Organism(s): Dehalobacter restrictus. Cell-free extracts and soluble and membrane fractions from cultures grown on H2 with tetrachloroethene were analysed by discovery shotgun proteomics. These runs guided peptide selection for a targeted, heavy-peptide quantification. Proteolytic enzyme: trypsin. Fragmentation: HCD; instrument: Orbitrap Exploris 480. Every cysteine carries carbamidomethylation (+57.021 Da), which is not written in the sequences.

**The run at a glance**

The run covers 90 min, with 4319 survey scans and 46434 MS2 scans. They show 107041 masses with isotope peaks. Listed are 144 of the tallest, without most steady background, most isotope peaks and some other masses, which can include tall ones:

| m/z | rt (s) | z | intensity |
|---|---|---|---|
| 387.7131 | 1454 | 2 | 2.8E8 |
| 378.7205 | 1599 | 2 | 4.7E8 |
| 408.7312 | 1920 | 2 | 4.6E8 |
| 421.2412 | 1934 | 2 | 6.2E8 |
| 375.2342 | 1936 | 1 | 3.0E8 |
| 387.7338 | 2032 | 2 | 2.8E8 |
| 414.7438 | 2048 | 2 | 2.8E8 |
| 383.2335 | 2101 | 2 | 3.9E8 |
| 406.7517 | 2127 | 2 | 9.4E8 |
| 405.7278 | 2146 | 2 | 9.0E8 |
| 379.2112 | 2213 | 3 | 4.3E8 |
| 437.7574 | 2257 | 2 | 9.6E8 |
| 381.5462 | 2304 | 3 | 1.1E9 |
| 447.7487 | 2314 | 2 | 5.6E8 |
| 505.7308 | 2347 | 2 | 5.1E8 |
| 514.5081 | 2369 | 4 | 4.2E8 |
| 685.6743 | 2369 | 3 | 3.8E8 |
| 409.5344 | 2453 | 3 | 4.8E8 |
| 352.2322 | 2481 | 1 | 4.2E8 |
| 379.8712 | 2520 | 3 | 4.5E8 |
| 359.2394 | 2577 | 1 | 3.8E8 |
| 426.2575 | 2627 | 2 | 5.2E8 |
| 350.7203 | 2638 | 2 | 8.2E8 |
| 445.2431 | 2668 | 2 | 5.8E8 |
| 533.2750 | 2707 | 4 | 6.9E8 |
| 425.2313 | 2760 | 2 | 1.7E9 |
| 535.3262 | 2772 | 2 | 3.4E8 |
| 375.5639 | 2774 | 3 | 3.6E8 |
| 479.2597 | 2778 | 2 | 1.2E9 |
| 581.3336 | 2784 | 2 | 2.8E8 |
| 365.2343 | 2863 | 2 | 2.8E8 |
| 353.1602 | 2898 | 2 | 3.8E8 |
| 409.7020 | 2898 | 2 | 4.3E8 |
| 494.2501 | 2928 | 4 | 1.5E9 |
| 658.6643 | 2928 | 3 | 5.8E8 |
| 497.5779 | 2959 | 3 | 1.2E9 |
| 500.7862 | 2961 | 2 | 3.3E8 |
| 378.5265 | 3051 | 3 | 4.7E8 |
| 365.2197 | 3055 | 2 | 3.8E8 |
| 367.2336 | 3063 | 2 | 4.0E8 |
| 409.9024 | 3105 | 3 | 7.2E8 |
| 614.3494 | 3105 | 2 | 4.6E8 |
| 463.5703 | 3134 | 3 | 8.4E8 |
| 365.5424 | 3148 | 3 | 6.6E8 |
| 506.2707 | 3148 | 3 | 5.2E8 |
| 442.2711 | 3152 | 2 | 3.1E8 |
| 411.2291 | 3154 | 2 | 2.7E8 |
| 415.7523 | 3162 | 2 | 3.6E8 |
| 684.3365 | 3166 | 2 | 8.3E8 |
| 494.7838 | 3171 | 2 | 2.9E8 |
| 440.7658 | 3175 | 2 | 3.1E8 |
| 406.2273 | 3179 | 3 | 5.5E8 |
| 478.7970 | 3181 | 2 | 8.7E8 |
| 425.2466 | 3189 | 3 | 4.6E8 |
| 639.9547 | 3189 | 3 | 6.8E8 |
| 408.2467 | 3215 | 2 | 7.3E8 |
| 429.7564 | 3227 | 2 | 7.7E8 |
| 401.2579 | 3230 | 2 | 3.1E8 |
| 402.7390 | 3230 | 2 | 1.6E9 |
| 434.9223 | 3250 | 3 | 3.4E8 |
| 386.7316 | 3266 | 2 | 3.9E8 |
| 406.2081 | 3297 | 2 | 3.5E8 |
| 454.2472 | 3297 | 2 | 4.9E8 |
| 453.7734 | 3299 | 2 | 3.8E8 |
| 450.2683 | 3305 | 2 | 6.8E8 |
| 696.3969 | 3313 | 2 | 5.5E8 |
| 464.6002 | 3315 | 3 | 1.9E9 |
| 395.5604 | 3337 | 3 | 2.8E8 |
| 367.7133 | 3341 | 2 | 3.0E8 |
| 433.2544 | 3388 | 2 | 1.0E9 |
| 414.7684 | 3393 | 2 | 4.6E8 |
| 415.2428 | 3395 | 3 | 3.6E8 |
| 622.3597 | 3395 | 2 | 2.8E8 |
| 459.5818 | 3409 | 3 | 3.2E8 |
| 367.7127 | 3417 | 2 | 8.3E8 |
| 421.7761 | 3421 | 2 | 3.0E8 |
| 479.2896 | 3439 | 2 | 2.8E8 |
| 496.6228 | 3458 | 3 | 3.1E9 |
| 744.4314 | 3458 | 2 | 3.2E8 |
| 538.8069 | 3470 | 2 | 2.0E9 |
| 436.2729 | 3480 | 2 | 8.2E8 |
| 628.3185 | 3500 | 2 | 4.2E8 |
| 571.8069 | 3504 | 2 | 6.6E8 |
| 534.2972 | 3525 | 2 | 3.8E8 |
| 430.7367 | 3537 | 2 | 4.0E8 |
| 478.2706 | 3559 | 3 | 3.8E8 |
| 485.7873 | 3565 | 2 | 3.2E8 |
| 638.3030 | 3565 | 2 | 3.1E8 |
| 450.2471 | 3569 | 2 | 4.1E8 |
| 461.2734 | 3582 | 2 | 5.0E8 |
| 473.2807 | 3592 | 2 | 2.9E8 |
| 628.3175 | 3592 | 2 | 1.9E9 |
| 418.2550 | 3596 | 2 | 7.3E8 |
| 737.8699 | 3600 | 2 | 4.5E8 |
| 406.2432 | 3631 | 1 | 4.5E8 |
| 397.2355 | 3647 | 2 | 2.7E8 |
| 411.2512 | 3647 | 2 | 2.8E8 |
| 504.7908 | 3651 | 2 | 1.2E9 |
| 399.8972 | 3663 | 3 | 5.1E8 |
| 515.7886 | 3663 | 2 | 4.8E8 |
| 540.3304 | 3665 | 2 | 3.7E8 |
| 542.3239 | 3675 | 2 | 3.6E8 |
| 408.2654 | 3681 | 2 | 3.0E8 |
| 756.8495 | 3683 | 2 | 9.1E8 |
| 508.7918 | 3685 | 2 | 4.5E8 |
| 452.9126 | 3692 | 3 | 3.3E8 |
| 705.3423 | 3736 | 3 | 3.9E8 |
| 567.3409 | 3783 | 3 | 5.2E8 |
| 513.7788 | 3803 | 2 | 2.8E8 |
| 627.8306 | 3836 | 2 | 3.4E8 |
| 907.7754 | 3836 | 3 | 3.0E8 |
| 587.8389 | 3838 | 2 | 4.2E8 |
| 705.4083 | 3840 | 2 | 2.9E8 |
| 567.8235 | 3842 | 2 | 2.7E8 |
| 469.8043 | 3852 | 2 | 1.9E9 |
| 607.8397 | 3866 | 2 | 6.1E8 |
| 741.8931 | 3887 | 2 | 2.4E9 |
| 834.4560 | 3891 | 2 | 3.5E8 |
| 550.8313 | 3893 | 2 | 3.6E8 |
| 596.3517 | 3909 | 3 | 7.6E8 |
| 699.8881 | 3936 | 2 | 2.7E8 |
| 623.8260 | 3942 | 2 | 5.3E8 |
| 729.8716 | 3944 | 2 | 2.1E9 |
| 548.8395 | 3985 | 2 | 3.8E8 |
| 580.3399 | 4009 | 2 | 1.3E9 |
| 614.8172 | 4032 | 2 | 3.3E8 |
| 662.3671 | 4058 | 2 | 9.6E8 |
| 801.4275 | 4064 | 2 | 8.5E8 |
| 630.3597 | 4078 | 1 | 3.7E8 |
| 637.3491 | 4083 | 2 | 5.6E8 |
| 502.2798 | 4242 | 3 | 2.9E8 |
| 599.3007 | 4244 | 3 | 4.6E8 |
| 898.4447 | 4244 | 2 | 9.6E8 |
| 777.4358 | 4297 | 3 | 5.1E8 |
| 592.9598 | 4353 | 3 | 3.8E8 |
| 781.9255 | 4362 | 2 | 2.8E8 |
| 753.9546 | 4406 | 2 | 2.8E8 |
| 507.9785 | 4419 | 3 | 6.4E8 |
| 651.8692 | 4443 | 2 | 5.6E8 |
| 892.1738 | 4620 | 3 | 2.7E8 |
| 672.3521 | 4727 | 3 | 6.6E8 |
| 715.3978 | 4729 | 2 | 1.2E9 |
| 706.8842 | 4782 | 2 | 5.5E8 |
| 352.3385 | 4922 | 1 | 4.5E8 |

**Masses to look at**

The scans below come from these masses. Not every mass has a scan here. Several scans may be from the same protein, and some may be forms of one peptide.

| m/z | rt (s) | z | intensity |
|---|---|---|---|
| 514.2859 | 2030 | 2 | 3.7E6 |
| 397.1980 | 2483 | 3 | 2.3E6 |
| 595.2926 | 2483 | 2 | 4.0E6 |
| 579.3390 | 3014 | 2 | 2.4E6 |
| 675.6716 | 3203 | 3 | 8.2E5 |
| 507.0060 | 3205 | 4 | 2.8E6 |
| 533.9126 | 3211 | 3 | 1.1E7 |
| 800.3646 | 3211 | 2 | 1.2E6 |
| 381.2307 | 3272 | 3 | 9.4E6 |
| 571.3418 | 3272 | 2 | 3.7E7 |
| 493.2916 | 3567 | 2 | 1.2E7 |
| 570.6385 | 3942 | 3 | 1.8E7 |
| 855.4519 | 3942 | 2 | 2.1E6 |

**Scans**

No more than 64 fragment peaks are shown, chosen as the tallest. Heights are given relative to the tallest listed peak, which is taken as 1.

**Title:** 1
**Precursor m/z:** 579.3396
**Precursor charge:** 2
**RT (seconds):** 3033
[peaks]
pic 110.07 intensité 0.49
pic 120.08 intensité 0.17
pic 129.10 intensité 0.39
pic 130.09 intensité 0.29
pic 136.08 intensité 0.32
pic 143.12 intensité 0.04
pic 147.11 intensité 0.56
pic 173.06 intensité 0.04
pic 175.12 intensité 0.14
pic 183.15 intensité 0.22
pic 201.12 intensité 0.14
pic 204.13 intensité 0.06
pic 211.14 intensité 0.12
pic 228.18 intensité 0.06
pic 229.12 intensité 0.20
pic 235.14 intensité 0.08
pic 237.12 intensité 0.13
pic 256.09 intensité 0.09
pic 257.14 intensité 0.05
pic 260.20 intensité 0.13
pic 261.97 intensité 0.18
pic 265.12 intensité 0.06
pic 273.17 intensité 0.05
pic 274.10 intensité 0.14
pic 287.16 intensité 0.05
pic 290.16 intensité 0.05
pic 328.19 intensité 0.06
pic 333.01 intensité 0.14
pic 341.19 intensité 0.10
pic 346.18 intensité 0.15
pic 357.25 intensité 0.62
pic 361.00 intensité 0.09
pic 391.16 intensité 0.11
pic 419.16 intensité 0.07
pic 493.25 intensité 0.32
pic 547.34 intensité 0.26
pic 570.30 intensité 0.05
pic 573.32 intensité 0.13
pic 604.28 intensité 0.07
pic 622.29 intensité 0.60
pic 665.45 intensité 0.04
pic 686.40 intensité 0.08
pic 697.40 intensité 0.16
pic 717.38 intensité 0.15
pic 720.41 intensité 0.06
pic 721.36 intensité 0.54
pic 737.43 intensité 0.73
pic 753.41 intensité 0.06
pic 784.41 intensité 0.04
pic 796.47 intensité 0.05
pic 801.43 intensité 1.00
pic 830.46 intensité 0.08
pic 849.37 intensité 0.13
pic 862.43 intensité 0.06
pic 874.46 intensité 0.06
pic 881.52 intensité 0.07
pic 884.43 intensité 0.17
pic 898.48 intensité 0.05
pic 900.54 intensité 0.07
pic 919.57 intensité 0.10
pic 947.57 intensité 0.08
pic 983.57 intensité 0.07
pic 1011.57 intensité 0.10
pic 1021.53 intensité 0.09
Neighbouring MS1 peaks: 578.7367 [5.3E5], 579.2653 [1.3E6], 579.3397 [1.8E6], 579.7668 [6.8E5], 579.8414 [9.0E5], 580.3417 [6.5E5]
Call: RVM[Oxidation]AVLDPIK
ID confidence: near certain
Protein: Glutamine--tRNA ligase (glnS, A0A857DLR3)
Interpreted peaks: 147.11 = y1 | 260.20 = y2 | 357.25 = y3 | 573.32 = b5 | 287.16 = b5^2 | 686.40 = b6 | 801.43 = b7 | 898.48 = b8 | 1011.57 = b9 | 129.10 = y1-H2O | 130.09 = y1-NH3 | 737.43 = b7-CH4SO | 784.41 = b7-NH3 | 947.57 = b9-CH4SO | 228.18 = a2 | 983.57 = a9 | 547.34 = p-CH4SO^2 | 328.19 = internal-VLD
Likely interfering peptide: GDTYVEFGGGR, charge 2, m/z 579.27; its peaks: 173.06 = b2 | 175.12 = y1 | 274.10 = b3 | 346.18 = y4 | 493.25 = y5 | 622.29 = y6 | 721.36 = y7 | 884.43 = y8

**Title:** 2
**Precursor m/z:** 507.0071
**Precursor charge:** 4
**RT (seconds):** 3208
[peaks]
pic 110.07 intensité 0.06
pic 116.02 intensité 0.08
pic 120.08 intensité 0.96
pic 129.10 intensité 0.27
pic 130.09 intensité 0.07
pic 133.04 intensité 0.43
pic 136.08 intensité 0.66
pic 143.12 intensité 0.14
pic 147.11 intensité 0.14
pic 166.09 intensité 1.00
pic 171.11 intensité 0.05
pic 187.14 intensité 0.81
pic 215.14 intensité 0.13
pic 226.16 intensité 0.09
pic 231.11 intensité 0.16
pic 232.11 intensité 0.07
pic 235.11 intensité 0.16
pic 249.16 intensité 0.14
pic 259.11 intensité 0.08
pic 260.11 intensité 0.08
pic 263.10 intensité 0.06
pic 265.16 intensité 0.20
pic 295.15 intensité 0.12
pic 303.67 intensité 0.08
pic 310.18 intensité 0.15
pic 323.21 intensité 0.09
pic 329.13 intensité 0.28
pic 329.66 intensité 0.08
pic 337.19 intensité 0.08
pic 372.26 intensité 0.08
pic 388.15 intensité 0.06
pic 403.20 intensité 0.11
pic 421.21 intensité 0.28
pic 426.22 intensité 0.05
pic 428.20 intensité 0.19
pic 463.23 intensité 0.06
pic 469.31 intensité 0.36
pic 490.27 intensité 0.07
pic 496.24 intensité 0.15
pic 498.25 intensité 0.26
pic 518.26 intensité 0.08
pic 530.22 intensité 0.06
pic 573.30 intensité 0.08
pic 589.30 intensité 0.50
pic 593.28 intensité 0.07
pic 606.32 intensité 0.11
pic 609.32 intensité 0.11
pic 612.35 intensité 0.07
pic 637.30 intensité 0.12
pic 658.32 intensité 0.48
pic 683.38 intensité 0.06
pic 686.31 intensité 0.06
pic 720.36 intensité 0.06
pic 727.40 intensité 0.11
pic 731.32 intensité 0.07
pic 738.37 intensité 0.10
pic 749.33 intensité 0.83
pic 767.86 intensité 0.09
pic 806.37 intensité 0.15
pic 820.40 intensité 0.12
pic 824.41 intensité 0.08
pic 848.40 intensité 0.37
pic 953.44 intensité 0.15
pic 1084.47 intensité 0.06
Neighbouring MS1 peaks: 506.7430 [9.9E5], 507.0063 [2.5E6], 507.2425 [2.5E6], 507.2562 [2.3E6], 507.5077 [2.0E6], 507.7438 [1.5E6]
Call: TIYIEREDFMEEPPKK
ID confidence: very likely
Protein: Glutamine--tRNA ligase (glnS, A0A857DLR3)
Interpreted peaks: 147.11 = y1 | 372.26 = y3 | 469.31 = y4 | 727.40 = y6 | 767.86 = y12^2 | 824.41 = y13^2 | 215.14 = b2 | 129.10 = y1-H2O | 130.09 = y1-NH3 | 421.21 = y7-NH3^2 | 187.14 = a2 | 323.21 = internal-PPK | 530.22 = internal-ERED | 120.08 = immonium F | 136.08 = immonium Y

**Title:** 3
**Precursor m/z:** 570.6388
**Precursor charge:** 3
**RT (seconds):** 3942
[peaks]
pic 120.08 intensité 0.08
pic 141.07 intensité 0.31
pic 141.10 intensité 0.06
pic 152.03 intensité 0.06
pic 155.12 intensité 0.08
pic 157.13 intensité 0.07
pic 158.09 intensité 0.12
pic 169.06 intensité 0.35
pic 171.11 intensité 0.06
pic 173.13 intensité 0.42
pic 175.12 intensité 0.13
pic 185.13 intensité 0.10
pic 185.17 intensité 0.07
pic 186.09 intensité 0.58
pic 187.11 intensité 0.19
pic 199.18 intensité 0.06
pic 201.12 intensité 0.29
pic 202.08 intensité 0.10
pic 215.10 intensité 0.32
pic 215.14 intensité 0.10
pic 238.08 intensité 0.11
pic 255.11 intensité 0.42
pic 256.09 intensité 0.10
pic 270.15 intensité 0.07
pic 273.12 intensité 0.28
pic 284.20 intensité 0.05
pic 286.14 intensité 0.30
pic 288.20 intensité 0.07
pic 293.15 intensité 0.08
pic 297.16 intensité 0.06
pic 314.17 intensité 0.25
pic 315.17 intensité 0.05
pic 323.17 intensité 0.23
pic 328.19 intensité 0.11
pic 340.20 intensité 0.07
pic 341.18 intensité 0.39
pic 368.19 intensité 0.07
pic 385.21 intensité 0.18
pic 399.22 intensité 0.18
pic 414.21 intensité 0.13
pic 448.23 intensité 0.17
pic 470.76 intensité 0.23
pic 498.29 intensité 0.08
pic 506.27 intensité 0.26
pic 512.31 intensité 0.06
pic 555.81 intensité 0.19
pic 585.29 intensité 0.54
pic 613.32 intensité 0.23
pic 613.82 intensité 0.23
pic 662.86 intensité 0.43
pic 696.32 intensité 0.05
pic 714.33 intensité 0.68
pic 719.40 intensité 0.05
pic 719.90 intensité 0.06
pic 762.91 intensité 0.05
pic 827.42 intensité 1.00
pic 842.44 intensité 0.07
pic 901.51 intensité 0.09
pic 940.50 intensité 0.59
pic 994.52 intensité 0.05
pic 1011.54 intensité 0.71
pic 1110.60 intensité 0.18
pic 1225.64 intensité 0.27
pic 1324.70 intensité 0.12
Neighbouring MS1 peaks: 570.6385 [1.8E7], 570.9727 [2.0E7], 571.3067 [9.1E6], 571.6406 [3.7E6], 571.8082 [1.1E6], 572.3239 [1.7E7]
Call: ANSIVDVALLEHCLR
ID confidence: near certain
Protein: Glutamine--tRNA ligase (glnS, A0A857DLR3)
Interpreted peaks: 175.12 = y1 | 288.20 = y2 | 448.23 = y3 | 585.29 = y4 | 293.15 = y4^2 | 714.33 = y5 | 827.42 = y6 | 414.21 = y6^2 | 940.50 = y7 | 470.76 = y7^2 | 1011.54 = y8 | 506.27 = y8^2 | 1110.60 = y9 | 555.81 = y9^2 | 1225.64 = y10 | 613.32 = y10^2 | 1324.70 = y11 | 662.86 = y11^2 | 719.40 = y12^2 | 762.91 = y13^2 | 186.09 = b2 | 273.12 = b3 | 696.32 = y5-H2O | 994.52 = y8-NH3 | 169.06 = b2-NH3 | 255.11 = b3-H2O | 256.09 = b3-NH3 | 368.19 = b4-H2O | 158.09 = a2 | 157.13 = internal-AL-CO | 171.11 = internal-VA | 173.13 = internal-SI-CO | 185.13 = internal-AL | 187.11 = internal-VD-CO | 201.12 = internal-SI | 202.08 = internal-NS | 215.10 = internal-VD | 284.20 = internal-VAL | 286.14 = internal-DVA | 314.17 = internal-VDV | 328.19 = internal-IVD | 385.21 = internal-VDVA | 399.22 = internal-DVAL | 613.82 = y10^2 M+1 | 719.90 = y12^2 M+1

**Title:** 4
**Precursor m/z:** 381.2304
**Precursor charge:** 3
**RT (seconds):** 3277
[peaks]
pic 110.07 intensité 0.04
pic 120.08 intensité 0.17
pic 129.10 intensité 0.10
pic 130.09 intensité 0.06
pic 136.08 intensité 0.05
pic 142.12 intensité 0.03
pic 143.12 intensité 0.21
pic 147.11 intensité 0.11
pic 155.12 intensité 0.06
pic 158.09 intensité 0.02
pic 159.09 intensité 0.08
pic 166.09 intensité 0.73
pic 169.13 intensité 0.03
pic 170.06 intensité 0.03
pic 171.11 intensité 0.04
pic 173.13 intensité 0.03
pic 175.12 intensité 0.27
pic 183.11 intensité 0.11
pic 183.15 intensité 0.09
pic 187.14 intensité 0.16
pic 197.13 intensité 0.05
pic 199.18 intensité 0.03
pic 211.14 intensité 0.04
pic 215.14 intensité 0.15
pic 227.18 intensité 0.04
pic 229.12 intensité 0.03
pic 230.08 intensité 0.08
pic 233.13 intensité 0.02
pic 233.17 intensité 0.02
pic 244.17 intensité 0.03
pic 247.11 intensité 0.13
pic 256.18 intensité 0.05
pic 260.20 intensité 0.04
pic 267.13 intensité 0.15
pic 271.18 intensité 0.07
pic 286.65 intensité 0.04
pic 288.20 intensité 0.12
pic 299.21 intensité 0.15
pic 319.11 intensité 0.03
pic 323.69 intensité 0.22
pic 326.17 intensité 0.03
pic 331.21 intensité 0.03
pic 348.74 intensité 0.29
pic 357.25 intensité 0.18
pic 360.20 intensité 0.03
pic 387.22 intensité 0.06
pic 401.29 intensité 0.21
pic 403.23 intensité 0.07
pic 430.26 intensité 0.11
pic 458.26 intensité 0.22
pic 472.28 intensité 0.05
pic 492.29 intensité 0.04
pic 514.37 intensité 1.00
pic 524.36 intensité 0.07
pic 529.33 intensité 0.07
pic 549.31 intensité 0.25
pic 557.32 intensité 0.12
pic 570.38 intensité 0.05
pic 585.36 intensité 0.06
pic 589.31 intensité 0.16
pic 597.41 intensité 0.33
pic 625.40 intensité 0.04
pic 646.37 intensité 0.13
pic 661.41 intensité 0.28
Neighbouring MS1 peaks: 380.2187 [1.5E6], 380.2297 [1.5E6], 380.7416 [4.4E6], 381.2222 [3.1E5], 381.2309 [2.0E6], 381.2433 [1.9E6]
Against scan 1, this peptide measures about 16.00 Da lighter. Recurring here: scan 1's y1, y2 and y3. Shifted by that mass: scan 1's b5 to 557.32.
Call: RVMAVLDPIK
ID confidence: very likely
Protein: Glutamine--tRNA ligase (glnS, A0A857DLR3)
Interpreted peaks: 147.11 = y1 | 260.20 = y2 | 357.25 = y3 | 472.28 = y4 | 585.36 = y5 | 256.18 = b2 | 387.22 = b3 | 458.26 = b4 | 557.32 = b5 | 129.10 = y1-H2O | 130.09 = y1-NH3 | 120.08 = b2-NH3^2 | 430.26 = a4 | 529.33 = a5

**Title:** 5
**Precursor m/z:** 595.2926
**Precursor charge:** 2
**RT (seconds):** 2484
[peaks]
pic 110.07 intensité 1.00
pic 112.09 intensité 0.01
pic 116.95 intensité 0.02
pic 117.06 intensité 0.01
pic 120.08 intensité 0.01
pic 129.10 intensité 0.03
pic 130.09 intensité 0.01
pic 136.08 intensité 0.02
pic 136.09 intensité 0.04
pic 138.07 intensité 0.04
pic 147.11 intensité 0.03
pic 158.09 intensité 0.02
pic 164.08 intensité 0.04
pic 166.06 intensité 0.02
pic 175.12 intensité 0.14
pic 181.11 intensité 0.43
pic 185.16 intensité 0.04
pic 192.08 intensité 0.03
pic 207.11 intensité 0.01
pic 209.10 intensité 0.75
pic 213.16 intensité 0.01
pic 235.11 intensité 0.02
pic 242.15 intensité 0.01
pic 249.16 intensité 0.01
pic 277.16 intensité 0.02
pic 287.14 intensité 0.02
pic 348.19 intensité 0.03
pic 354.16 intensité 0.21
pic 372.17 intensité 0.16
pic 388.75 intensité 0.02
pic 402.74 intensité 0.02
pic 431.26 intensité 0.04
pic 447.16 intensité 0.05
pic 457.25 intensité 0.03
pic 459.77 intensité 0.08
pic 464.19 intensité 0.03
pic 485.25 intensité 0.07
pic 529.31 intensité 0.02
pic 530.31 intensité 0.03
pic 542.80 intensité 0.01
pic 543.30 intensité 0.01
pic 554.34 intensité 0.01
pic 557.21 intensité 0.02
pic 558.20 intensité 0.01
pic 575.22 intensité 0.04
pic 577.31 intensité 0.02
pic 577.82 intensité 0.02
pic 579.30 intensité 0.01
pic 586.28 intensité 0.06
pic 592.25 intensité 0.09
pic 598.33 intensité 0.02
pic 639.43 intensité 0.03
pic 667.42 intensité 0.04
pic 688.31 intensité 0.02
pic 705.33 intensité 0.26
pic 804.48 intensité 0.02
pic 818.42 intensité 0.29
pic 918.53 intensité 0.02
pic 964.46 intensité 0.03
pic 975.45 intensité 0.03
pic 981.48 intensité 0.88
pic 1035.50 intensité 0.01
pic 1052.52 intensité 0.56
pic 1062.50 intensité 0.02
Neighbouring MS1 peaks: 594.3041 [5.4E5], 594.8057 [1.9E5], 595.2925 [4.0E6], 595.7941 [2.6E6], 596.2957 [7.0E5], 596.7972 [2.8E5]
Call: HAYIIQCER
ID confidence: near certain
Protein: Glutamine--tRNA ligase (glnS, A0A857DLR3)
Interpreted peaks: 175.12 = y1 | 464.19 = y3 | 592.25 = y4 | 705.33 = y5 | 818.42 = y6 | 981.48 = y7 | 1052.52 = y8 | 209.10 = b2 | 372.17 = b3 | 485.25 = b4 | 598.33 = b5 | 158.09 = y1-NH3 | 287.14 = y2-NH3 | 447.16 = y3-NH3 | 575.22 = y4-NH3 | 688.31 = y5-NH3 | 964.46 = y7-NH3 | 1035.50 = y8-NH3 | 354.16 = b3-H2O | 181.11 = a2 | 457.25 = a4 | 586.28 = p-H2O^2 | 207.11 = internal-AY-CO | 235.11 = internal-AY | 242.15 = internal-IQ | 249.16 = internal-YI-CO | 277.16 = internal-YI | 348.19 = internal-AYI | 110.07 = immonium H | 112.09 = immonium R-NH3 | 136.08 = immonium Y

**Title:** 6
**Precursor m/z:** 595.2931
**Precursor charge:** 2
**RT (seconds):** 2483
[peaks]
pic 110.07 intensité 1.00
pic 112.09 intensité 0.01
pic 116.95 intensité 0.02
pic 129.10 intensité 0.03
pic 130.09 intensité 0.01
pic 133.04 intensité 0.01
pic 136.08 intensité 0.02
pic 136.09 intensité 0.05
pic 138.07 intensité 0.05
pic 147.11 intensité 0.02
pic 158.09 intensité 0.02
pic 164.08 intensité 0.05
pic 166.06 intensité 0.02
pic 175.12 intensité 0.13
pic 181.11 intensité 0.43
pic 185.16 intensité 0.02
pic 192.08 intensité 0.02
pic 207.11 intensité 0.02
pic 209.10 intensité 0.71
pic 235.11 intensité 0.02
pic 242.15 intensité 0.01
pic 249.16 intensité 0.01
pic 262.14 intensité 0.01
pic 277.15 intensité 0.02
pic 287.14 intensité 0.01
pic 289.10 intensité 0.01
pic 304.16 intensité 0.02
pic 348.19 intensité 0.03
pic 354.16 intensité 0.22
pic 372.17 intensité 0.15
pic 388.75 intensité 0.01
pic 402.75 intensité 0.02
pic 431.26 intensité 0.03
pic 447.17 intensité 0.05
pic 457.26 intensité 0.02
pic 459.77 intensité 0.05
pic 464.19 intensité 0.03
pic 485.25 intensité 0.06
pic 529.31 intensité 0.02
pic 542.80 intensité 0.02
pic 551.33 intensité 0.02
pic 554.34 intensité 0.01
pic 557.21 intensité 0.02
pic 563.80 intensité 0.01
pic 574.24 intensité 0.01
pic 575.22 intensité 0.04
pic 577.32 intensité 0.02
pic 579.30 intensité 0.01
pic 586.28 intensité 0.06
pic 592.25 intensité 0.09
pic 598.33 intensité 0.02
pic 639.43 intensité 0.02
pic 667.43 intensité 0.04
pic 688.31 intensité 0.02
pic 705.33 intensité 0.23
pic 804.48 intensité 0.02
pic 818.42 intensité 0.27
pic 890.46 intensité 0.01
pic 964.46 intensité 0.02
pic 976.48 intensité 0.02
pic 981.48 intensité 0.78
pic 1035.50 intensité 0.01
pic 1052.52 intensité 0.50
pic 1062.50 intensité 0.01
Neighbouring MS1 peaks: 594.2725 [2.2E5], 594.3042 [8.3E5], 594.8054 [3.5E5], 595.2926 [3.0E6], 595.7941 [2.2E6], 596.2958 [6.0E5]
Same precursor as scan 5 and at about the same time. The peaks in common include scan 5's b5, y1, y3, y4, y5, y6, y7 and y8.
Call: HAYIIQCER
ID confidence: near certain
Protein: Glutamine--tRNA ligase (glnS, A0A857DLR3)
Interpreted peaks: 175.12 = y1 | 304.16 = y2 | 464.19 = y3 | 592.25 = y4 | 705.33 = y5 | 818.42 = y6 | 981.48 = y7 | 1052.52 = y8 | 209.10 = b2 | 372.17 = b3 | 485.25 = b4 | 598.33 = b5 | 158.09 = y1-NH3 | 287.14 = y2-NH3 | 447.17 = y3-NH3 | 574.24 = y4-H2O | 575.22 = y4-NH3 | 688.31 = y5-NH3 | 964.46 = y7-NH3 | 1035.50 = y8-NH3 | 354.16 = b3-H2O | 181.11 = a2 | 457.26 = a4 | 586.28 = p-H2O^2 | 207.11 = internal-AY-CO | 235.11 = internal-AY | 242.15 = internal-IQ | 249.16 = internal-YI-CO | 277.15 = internal-YI | 289.10 = internal-QC | 348.19 = internal-AYI | 110.07 = immonium H | 112.09 = immonium R-NH3 | 133.04 = immonium C(cam) | 136.08 = immonium Y

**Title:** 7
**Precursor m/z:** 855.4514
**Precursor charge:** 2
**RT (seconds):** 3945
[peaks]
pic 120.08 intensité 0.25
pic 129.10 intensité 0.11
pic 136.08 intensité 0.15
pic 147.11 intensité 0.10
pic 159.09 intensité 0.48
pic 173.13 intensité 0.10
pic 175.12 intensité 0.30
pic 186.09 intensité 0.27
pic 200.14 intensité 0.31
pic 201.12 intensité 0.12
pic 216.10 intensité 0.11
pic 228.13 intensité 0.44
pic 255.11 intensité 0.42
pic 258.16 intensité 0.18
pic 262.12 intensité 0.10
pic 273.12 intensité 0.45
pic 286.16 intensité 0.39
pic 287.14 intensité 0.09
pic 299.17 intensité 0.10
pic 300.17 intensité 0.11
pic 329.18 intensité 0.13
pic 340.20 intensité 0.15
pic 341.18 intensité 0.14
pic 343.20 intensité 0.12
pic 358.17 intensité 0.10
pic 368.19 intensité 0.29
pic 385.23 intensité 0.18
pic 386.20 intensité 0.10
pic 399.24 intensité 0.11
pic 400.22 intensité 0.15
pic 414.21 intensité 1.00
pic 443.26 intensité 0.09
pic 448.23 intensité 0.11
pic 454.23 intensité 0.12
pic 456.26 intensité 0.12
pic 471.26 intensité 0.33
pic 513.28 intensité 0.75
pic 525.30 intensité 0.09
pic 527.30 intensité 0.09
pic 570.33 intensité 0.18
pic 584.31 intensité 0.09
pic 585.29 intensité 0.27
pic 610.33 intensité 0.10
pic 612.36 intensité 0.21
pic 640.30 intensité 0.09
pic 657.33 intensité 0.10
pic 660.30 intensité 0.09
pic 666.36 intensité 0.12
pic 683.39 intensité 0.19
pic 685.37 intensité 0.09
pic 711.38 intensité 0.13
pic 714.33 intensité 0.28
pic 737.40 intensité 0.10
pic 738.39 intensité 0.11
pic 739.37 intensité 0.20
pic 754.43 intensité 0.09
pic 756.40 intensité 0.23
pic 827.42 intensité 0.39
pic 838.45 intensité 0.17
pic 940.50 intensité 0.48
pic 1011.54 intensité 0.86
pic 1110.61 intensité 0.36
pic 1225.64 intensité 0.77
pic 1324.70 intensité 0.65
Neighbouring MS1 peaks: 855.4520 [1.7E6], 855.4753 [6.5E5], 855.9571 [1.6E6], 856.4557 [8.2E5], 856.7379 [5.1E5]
The same neutral mass as scan 3, at another charge and at about the same time. The peaks in common include scan 3's y4, y5, y6, y7, y8, y9, y10 and y11.
Call: ANSIVDVALLEHCLR
ID confidence: near certain
Protein: Glutamine--tRNA ligase (glnS, A0A857DLR3)
Interpreted peaks: 175.12 = y1 | 448.23 = y3 | 585.29 = y4 | 714.33 = y5 | 827.42 = y6 | 940.50 = y7 | 1011.54 = y8 | 1110.61 = y9 | 1225.64 = y10 | 1324.70 = y11 | 186.09 = b2 | 273.12 = b3 | 386.20 = b4 | 255.11 = b3-H2O | 368.19 = b4-H2O

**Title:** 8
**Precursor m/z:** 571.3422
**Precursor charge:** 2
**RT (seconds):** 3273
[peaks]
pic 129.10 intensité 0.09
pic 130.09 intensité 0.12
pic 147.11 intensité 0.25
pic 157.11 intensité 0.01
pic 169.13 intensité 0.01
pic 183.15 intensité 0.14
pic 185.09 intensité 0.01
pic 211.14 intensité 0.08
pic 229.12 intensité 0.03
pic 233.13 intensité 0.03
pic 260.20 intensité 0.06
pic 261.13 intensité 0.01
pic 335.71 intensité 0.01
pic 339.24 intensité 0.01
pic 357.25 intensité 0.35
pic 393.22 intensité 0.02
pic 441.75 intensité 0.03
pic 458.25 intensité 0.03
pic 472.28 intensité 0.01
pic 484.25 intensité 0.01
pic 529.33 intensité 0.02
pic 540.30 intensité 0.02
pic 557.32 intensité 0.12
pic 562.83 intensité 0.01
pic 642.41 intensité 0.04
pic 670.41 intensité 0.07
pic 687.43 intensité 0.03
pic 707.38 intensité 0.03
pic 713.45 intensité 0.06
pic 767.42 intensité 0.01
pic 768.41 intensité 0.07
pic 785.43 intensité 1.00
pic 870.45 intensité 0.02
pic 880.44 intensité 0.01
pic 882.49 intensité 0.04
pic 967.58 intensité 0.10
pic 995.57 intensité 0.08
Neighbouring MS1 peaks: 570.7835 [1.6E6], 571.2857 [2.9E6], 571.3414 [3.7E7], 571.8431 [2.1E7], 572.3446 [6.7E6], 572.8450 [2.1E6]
Same neutral mass as scan 4, at another charge and at about the same time. The peaks in common include scan 4's b4, b5, y1, y2, y3 and y4.
Call: RVMAVLDPIK
ID confidence: near certain
Protein: Glutamine--tRNA ligase (glnS, A0A857DLR3)
Interpreted peaks: 147.11 = y1 | 260.20 = y2 | 357.25 = y3 | 472.28 = y4 | 458.25 = b4 | 557.32 = b5 | 670.41 = b6 | 335.71 = b6^2 | 785.43 = b7 | 393.22 = b7^2 | 882.49 = b8 | 441.75 = b8^2 | 995.57 = b9 | 129.10 = y1-H2O | 130.09 = y1-NH3 | 339.24 = y3-H2O | 540.30 = b5-NH3 | 767.42 = b7-H2O | 768.41 = b7-NH3 | 529.33 = a5 | 642.41 = a6 | 967.58 = a9 | 562.83 = p-NH3^2 | 183.15 = internal-PI-CO | 211.14 = internal-PI | 229.12 = internal-LD

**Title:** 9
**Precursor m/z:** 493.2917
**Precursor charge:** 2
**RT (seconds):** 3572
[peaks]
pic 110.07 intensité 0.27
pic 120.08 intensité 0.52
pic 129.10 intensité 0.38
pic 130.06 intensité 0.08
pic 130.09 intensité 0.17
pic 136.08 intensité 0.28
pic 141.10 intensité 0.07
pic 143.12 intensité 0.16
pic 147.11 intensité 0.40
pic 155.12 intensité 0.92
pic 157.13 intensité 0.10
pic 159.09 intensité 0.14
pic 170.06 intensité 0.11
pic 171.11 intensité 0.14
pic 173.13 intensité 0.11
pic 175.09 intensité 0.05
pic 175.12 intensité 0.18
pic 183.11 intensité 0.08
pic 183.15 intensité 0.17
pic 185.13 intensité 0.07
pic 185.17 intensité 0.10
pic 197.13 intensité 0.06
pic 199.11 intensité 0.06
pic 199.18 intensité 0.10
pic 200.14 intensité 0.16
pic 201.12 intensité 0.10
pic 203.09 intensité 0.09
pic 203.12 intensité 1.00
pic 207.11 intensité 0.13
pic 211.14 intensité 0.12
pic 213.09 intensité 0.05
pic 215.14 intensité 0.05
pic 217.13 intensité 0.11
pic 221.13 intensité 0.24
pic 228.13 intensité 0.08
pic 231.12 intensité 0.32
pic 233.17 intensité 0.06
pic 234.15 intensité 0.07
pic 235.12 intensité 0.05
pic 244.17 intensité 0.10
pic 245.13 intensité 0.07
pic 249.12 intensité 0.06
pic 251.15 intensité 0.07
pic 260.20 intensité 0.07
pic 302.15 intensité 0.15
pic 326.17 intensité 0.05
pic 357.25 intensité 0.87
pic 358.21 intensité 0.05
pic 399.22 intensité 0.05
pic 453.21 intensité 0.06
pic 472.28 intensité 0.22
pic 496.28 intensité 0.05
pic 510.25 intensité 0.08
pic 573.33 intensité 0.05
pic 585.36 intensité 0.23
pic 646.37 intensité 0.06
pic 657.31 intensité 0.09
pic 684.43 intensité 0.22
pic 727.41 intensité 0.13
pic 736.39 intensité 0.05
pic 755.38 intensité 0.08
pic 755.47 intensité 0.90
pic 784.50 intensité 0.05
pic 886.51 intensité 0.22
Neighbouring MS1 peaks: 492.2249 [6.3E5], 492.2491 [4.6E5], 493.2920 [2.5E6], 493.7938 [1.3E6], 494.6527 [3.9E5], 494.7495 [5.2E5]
Against scan 4, the neutral mass is about 156.10 Da lighter. Recurring here: that scan's y1, y2, y3, y4 and y5. Moved by the same mass: that scan's b3 to 231.12 (b2 here), b4 to 302.15 (b3 here).
Call: VMAVLDPIK
ID confidence: near certain
Protein: Glutamine--tRNA ligase (glnS, A0A857DLR3)
Interpreted peaks: 147.11 = y1 | 260.20 = y2 | 357.25 = y3 | 472.28 = y4 | 585.36 = y5 | 684.43 = y6 | 755.47 = y7 | 886.51 = y8 | 231.12 = b2 | 302.15 = b3 | 129.10 = y1-H2O | 130.09 = y1-NH3 | 203.12 = a2 | 143.12 = internal-AV-CO | 171.11 = internal-AV | 175.09 = internal-MA-CO | 183.15 = internal-PI-CO | 203.09 = internal-MA | 211.14 = internal-PI | 213.09 = internal-DP | 326.17 = internal-LDP | 399.22 = internal-AVLD

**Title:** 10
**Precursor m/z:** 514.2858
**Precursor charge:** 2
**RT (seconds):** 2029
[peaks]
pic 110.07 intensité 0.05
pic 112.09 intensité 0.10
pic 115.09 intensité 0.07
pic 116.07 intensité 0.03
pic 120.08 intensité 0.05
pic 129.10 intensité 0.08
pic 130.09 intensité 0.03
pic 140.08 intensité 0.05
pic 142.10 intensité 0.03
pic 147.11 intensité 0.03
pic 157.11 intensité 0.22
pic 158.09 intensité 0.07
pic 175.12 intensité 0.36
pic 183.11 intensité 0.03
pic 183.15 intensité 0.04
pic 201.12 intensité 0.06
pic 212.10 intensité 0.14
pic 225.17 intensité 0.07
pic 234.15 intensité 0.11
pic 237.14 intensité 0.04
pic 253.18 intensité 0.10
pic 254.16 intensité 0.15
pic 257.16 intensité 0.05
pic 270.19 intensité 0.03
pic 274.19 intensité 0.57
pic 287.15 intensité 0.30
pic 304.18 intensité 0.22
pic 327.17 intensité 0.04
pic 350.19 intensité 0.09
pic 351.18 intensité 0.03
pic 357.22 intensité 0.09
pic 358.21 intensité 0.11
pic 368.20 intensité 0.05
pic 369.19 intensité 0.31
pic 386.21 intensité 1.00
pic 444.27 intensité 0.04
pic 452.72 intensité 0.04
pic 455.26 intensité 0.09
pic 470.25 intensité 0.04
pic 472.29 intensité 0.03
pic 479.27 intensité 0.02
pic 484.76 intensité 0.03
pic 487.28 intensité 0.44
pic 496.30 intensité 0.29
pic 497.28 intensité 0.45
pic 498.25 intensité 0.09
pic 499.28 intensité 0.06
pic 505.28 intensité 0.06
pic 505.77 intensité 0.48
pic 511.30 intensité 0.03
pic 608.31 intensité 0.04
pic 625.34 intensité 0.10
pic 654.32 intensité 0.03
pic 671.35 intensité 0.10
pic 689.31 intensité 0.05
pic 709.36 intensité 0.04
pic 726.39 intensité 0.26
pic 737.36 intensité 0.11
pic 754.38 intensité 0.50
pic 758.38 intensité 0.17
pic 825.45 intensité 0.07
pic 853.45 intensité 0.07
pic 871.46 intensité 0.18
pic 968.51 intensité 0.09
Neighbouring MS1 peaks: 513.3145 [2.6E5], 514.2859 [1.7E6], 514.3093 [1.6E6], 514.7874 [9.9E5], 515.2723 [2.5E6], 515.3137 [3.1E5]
Call: RLSPGNEVR
ID confidence: near certain
Protein: Glutamine--tRNA ligase (glnS, A0A857DLR3)
Interpreted peaks: 175.12 = y1 | 274.19 = y2 | 671.35 = y6 | 758.38 = y7 | 871.46 = y8 | 270.19 = b2 | 357.22 = b3 | 511.30 = b5 | 625.34 = b6 | 754.38 = b7 | 853.45 = b8 | 157.11 = y1-H2O | 158.09 = y1-NH3 | 257.16 = y2-NH3 | 654.32 = y6-NH3 | 608.31 = b6-NH3 | 737.36 = b7-NH3 | 726.39 = a7 | 825.45 = a8 | 505.28 = p-H2O^2 | 505.77 = p-NH3^2 | 112.09 = immonium R-NH3

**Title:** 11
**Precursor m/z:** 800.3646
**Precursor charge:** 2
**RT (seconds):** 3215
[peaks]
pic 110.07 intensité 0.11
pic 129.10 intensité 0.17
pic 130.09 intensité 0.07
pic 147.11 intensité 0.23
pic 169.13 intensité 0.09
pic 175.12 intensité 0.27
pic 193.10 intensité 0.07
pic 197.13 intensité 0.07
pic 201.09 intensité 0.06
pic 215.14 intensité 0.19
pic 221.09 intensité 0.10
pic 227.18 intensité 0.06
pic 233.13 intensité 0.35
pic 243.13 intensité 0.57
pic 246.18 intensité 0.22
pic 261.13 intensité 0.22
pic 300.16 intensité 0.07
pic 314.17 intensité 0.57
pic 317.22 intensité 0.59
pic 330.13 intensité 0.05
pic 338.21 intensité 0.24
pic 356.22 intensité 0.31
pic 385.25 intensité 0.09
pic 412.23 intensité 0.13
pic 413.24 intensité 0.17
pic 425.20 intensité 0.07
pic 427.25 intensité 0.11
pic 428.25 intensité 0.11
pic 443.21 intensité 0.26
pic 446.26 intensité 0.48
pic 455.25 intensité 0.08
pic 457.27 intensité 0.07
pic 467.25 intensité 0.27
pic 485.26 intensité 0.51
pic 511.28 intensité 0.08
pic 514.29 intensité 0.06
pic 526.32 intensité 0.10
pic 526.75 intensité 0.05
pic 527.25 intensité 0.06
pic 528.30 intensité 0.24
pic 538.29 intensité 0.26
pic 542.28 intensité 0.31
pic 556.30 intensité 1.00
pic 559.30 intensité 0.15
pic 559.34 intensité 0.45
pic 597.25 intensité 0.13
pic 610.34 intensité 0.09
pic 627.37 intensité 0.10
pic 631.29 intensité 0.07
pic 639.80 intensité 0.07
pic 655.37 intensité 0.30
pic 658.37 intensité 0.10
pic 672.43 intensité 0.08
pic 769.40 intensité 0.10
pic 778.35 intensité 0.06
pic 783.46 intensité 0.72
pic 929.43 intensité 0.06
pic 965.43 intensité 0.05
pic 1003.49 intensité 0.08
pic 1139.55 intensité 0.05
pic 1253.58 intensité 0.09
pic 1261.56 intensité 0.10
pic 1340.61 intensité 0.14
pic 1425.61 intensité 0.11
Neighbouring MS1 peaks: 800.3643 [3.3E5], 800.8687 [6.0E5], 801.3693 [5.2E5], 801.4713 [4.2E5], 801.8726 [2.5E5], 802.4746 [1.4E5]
Call: GYTPEAIRDFCDR
ID confidence: very likely
Protein: Glutamine--tRNA ligase (glnS, A0A857DLR3)
Interpreted peaks: 175.12 = y1 | 597.25 = y4 | 526.75 = y8^2 | 639.80 = y10^2 | 221.09 = b2 | 1003.49 = b9 | 1425.61 = b12 | 1261.56 = y10-NH3 | 631.29 = y10-NH3^2 | 193.10 = a2 | 527.25 = y8^2 M+1

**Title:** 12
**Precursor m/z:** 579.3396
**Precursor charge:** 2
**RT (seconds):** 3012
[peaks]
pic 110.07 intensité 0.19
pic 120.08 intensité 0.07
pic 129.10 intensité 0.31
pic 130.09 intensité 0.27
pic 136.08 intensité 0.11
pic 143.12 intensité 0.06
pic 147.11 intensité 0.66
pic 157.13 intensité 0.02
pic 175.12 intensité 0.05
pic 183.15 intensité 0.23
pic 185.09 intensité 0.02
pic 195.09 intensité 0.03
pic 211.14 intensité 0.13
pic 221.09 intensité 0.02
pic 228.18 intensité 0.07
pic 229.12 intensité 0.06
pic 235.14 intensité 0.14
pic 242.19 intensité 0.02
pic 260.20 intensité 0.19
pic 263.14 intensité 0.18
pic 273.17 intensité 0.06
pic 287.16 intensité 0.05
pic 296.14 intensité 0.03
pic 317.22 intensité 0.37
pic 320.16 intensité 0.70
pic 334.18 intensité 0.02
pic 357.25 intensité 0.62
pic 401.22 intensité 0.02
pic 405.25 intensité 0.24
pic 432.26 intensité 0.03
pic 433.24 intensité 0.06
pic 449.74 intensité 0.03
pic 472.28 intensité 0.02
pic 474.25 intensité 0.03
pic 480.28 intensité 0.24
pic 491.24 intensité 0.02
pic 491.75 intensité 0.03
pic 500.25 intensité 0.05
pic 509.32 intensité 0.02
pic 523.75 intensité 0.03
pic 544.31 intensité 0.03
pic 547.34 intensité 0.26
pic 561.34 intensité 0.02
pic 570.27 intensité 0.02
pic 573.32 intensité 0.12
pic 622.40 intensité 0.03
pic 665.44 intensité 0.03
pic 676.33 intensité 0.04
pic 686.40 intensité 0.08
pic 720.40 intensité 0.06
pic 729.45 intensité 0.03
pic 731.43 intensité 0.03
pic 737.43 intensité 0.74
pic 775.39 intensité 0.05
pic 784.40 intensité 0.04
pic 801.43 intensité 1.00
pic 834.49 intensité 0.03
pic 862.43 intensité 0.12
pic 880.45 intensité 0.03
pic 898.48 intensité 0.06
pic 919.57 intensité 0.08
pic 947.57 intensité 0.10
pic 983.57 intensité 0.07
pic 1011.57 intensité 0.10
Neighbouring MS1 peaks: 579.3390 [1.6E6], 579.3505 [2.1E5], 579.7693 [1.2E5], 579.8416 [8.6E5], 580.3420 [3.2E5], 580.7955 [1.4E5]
Same precursor as scan 1 and at about the same time. Shared peaks include that scan's b5^2, b6, b7, b8, b9, y1, y2 and y3.
Call: RVM[Oxidation]AVLDPIK
ID confidence: near certain
Protein: Glutamine--tRNA ligase (glnS, A0A857DLR3)
Interpreted peaks: 147.11 = y1 | 260.20 = y2 | 357.25 = y3 | 472.28 = y4 | 474.25 = b4 | 573.32 = b5 | 287.16 = b5^2 | 686.40 = b6 | 801.43 = b7 | 401.22 = b7^2 | 898.48 = b8 | 449.74 = b8^2 | 1011.57 = b9 | 129.10 = y1-H2O | 130.09 = y1-NH3 | 242.19 = y2-H2O | 509.32 = b5-CH4SO | 622.40 = b6-CH4SO | 737.43 = b7-CH4SO | 784.40 = b7-NH3 | 834.49 = b8-CH4SO | 947.57 = b9-CH4SO | 228.18 = a2 | 983.57 = a9 | 547.34 = p-CH4SO^2

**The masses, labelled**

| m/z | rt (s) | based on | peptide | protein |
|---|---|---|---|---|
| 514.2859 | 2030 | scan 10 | RLSPGNEVR | glnS |
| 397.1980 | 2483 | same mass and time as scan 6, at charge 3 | HAYIIQCER | glnS |
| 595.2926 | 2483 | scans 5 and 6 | HAYIIQCER | glnS |
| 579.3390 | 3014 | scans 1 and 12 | RVM[Oxidation]AVLDPIK | glnS |
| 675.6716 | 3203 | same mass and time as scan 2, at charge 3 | TIYIEREDFMEEPPKK | glnS |
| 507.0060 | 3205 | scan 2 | TIYIEREDFMEEPPKK | glnS |
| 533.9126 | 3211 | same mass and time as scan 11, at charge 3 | GYTPEAIRDFCDR | glnS |
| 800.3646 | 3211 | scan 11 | GYTPEAIRDFCDR | glnS |
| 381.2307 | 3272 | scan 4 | RVMAVLDPIK | glnS |
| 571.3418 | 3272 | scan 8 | RVMAVLDPIK | glnS |
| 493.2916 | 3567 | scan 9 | VMAVLDPIK | glnS |
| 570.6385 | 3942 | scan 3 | ANSIVDVALLEHCLR | glnS |
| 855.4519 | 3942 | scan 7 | ANSIVDVALLEHCLR | glnS |

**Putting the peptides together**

- Scans 1, 2, 3, 4, 5, 6, 7, 8, 9, 10, 11 and 12: 7 peptides of Glutamine--tRNA ligase (glnS, A0A857DLR3). These scans cover residues 307-319, 325-339, 348-357, 392-407, 410-418 and 421-429 of its 567 residues.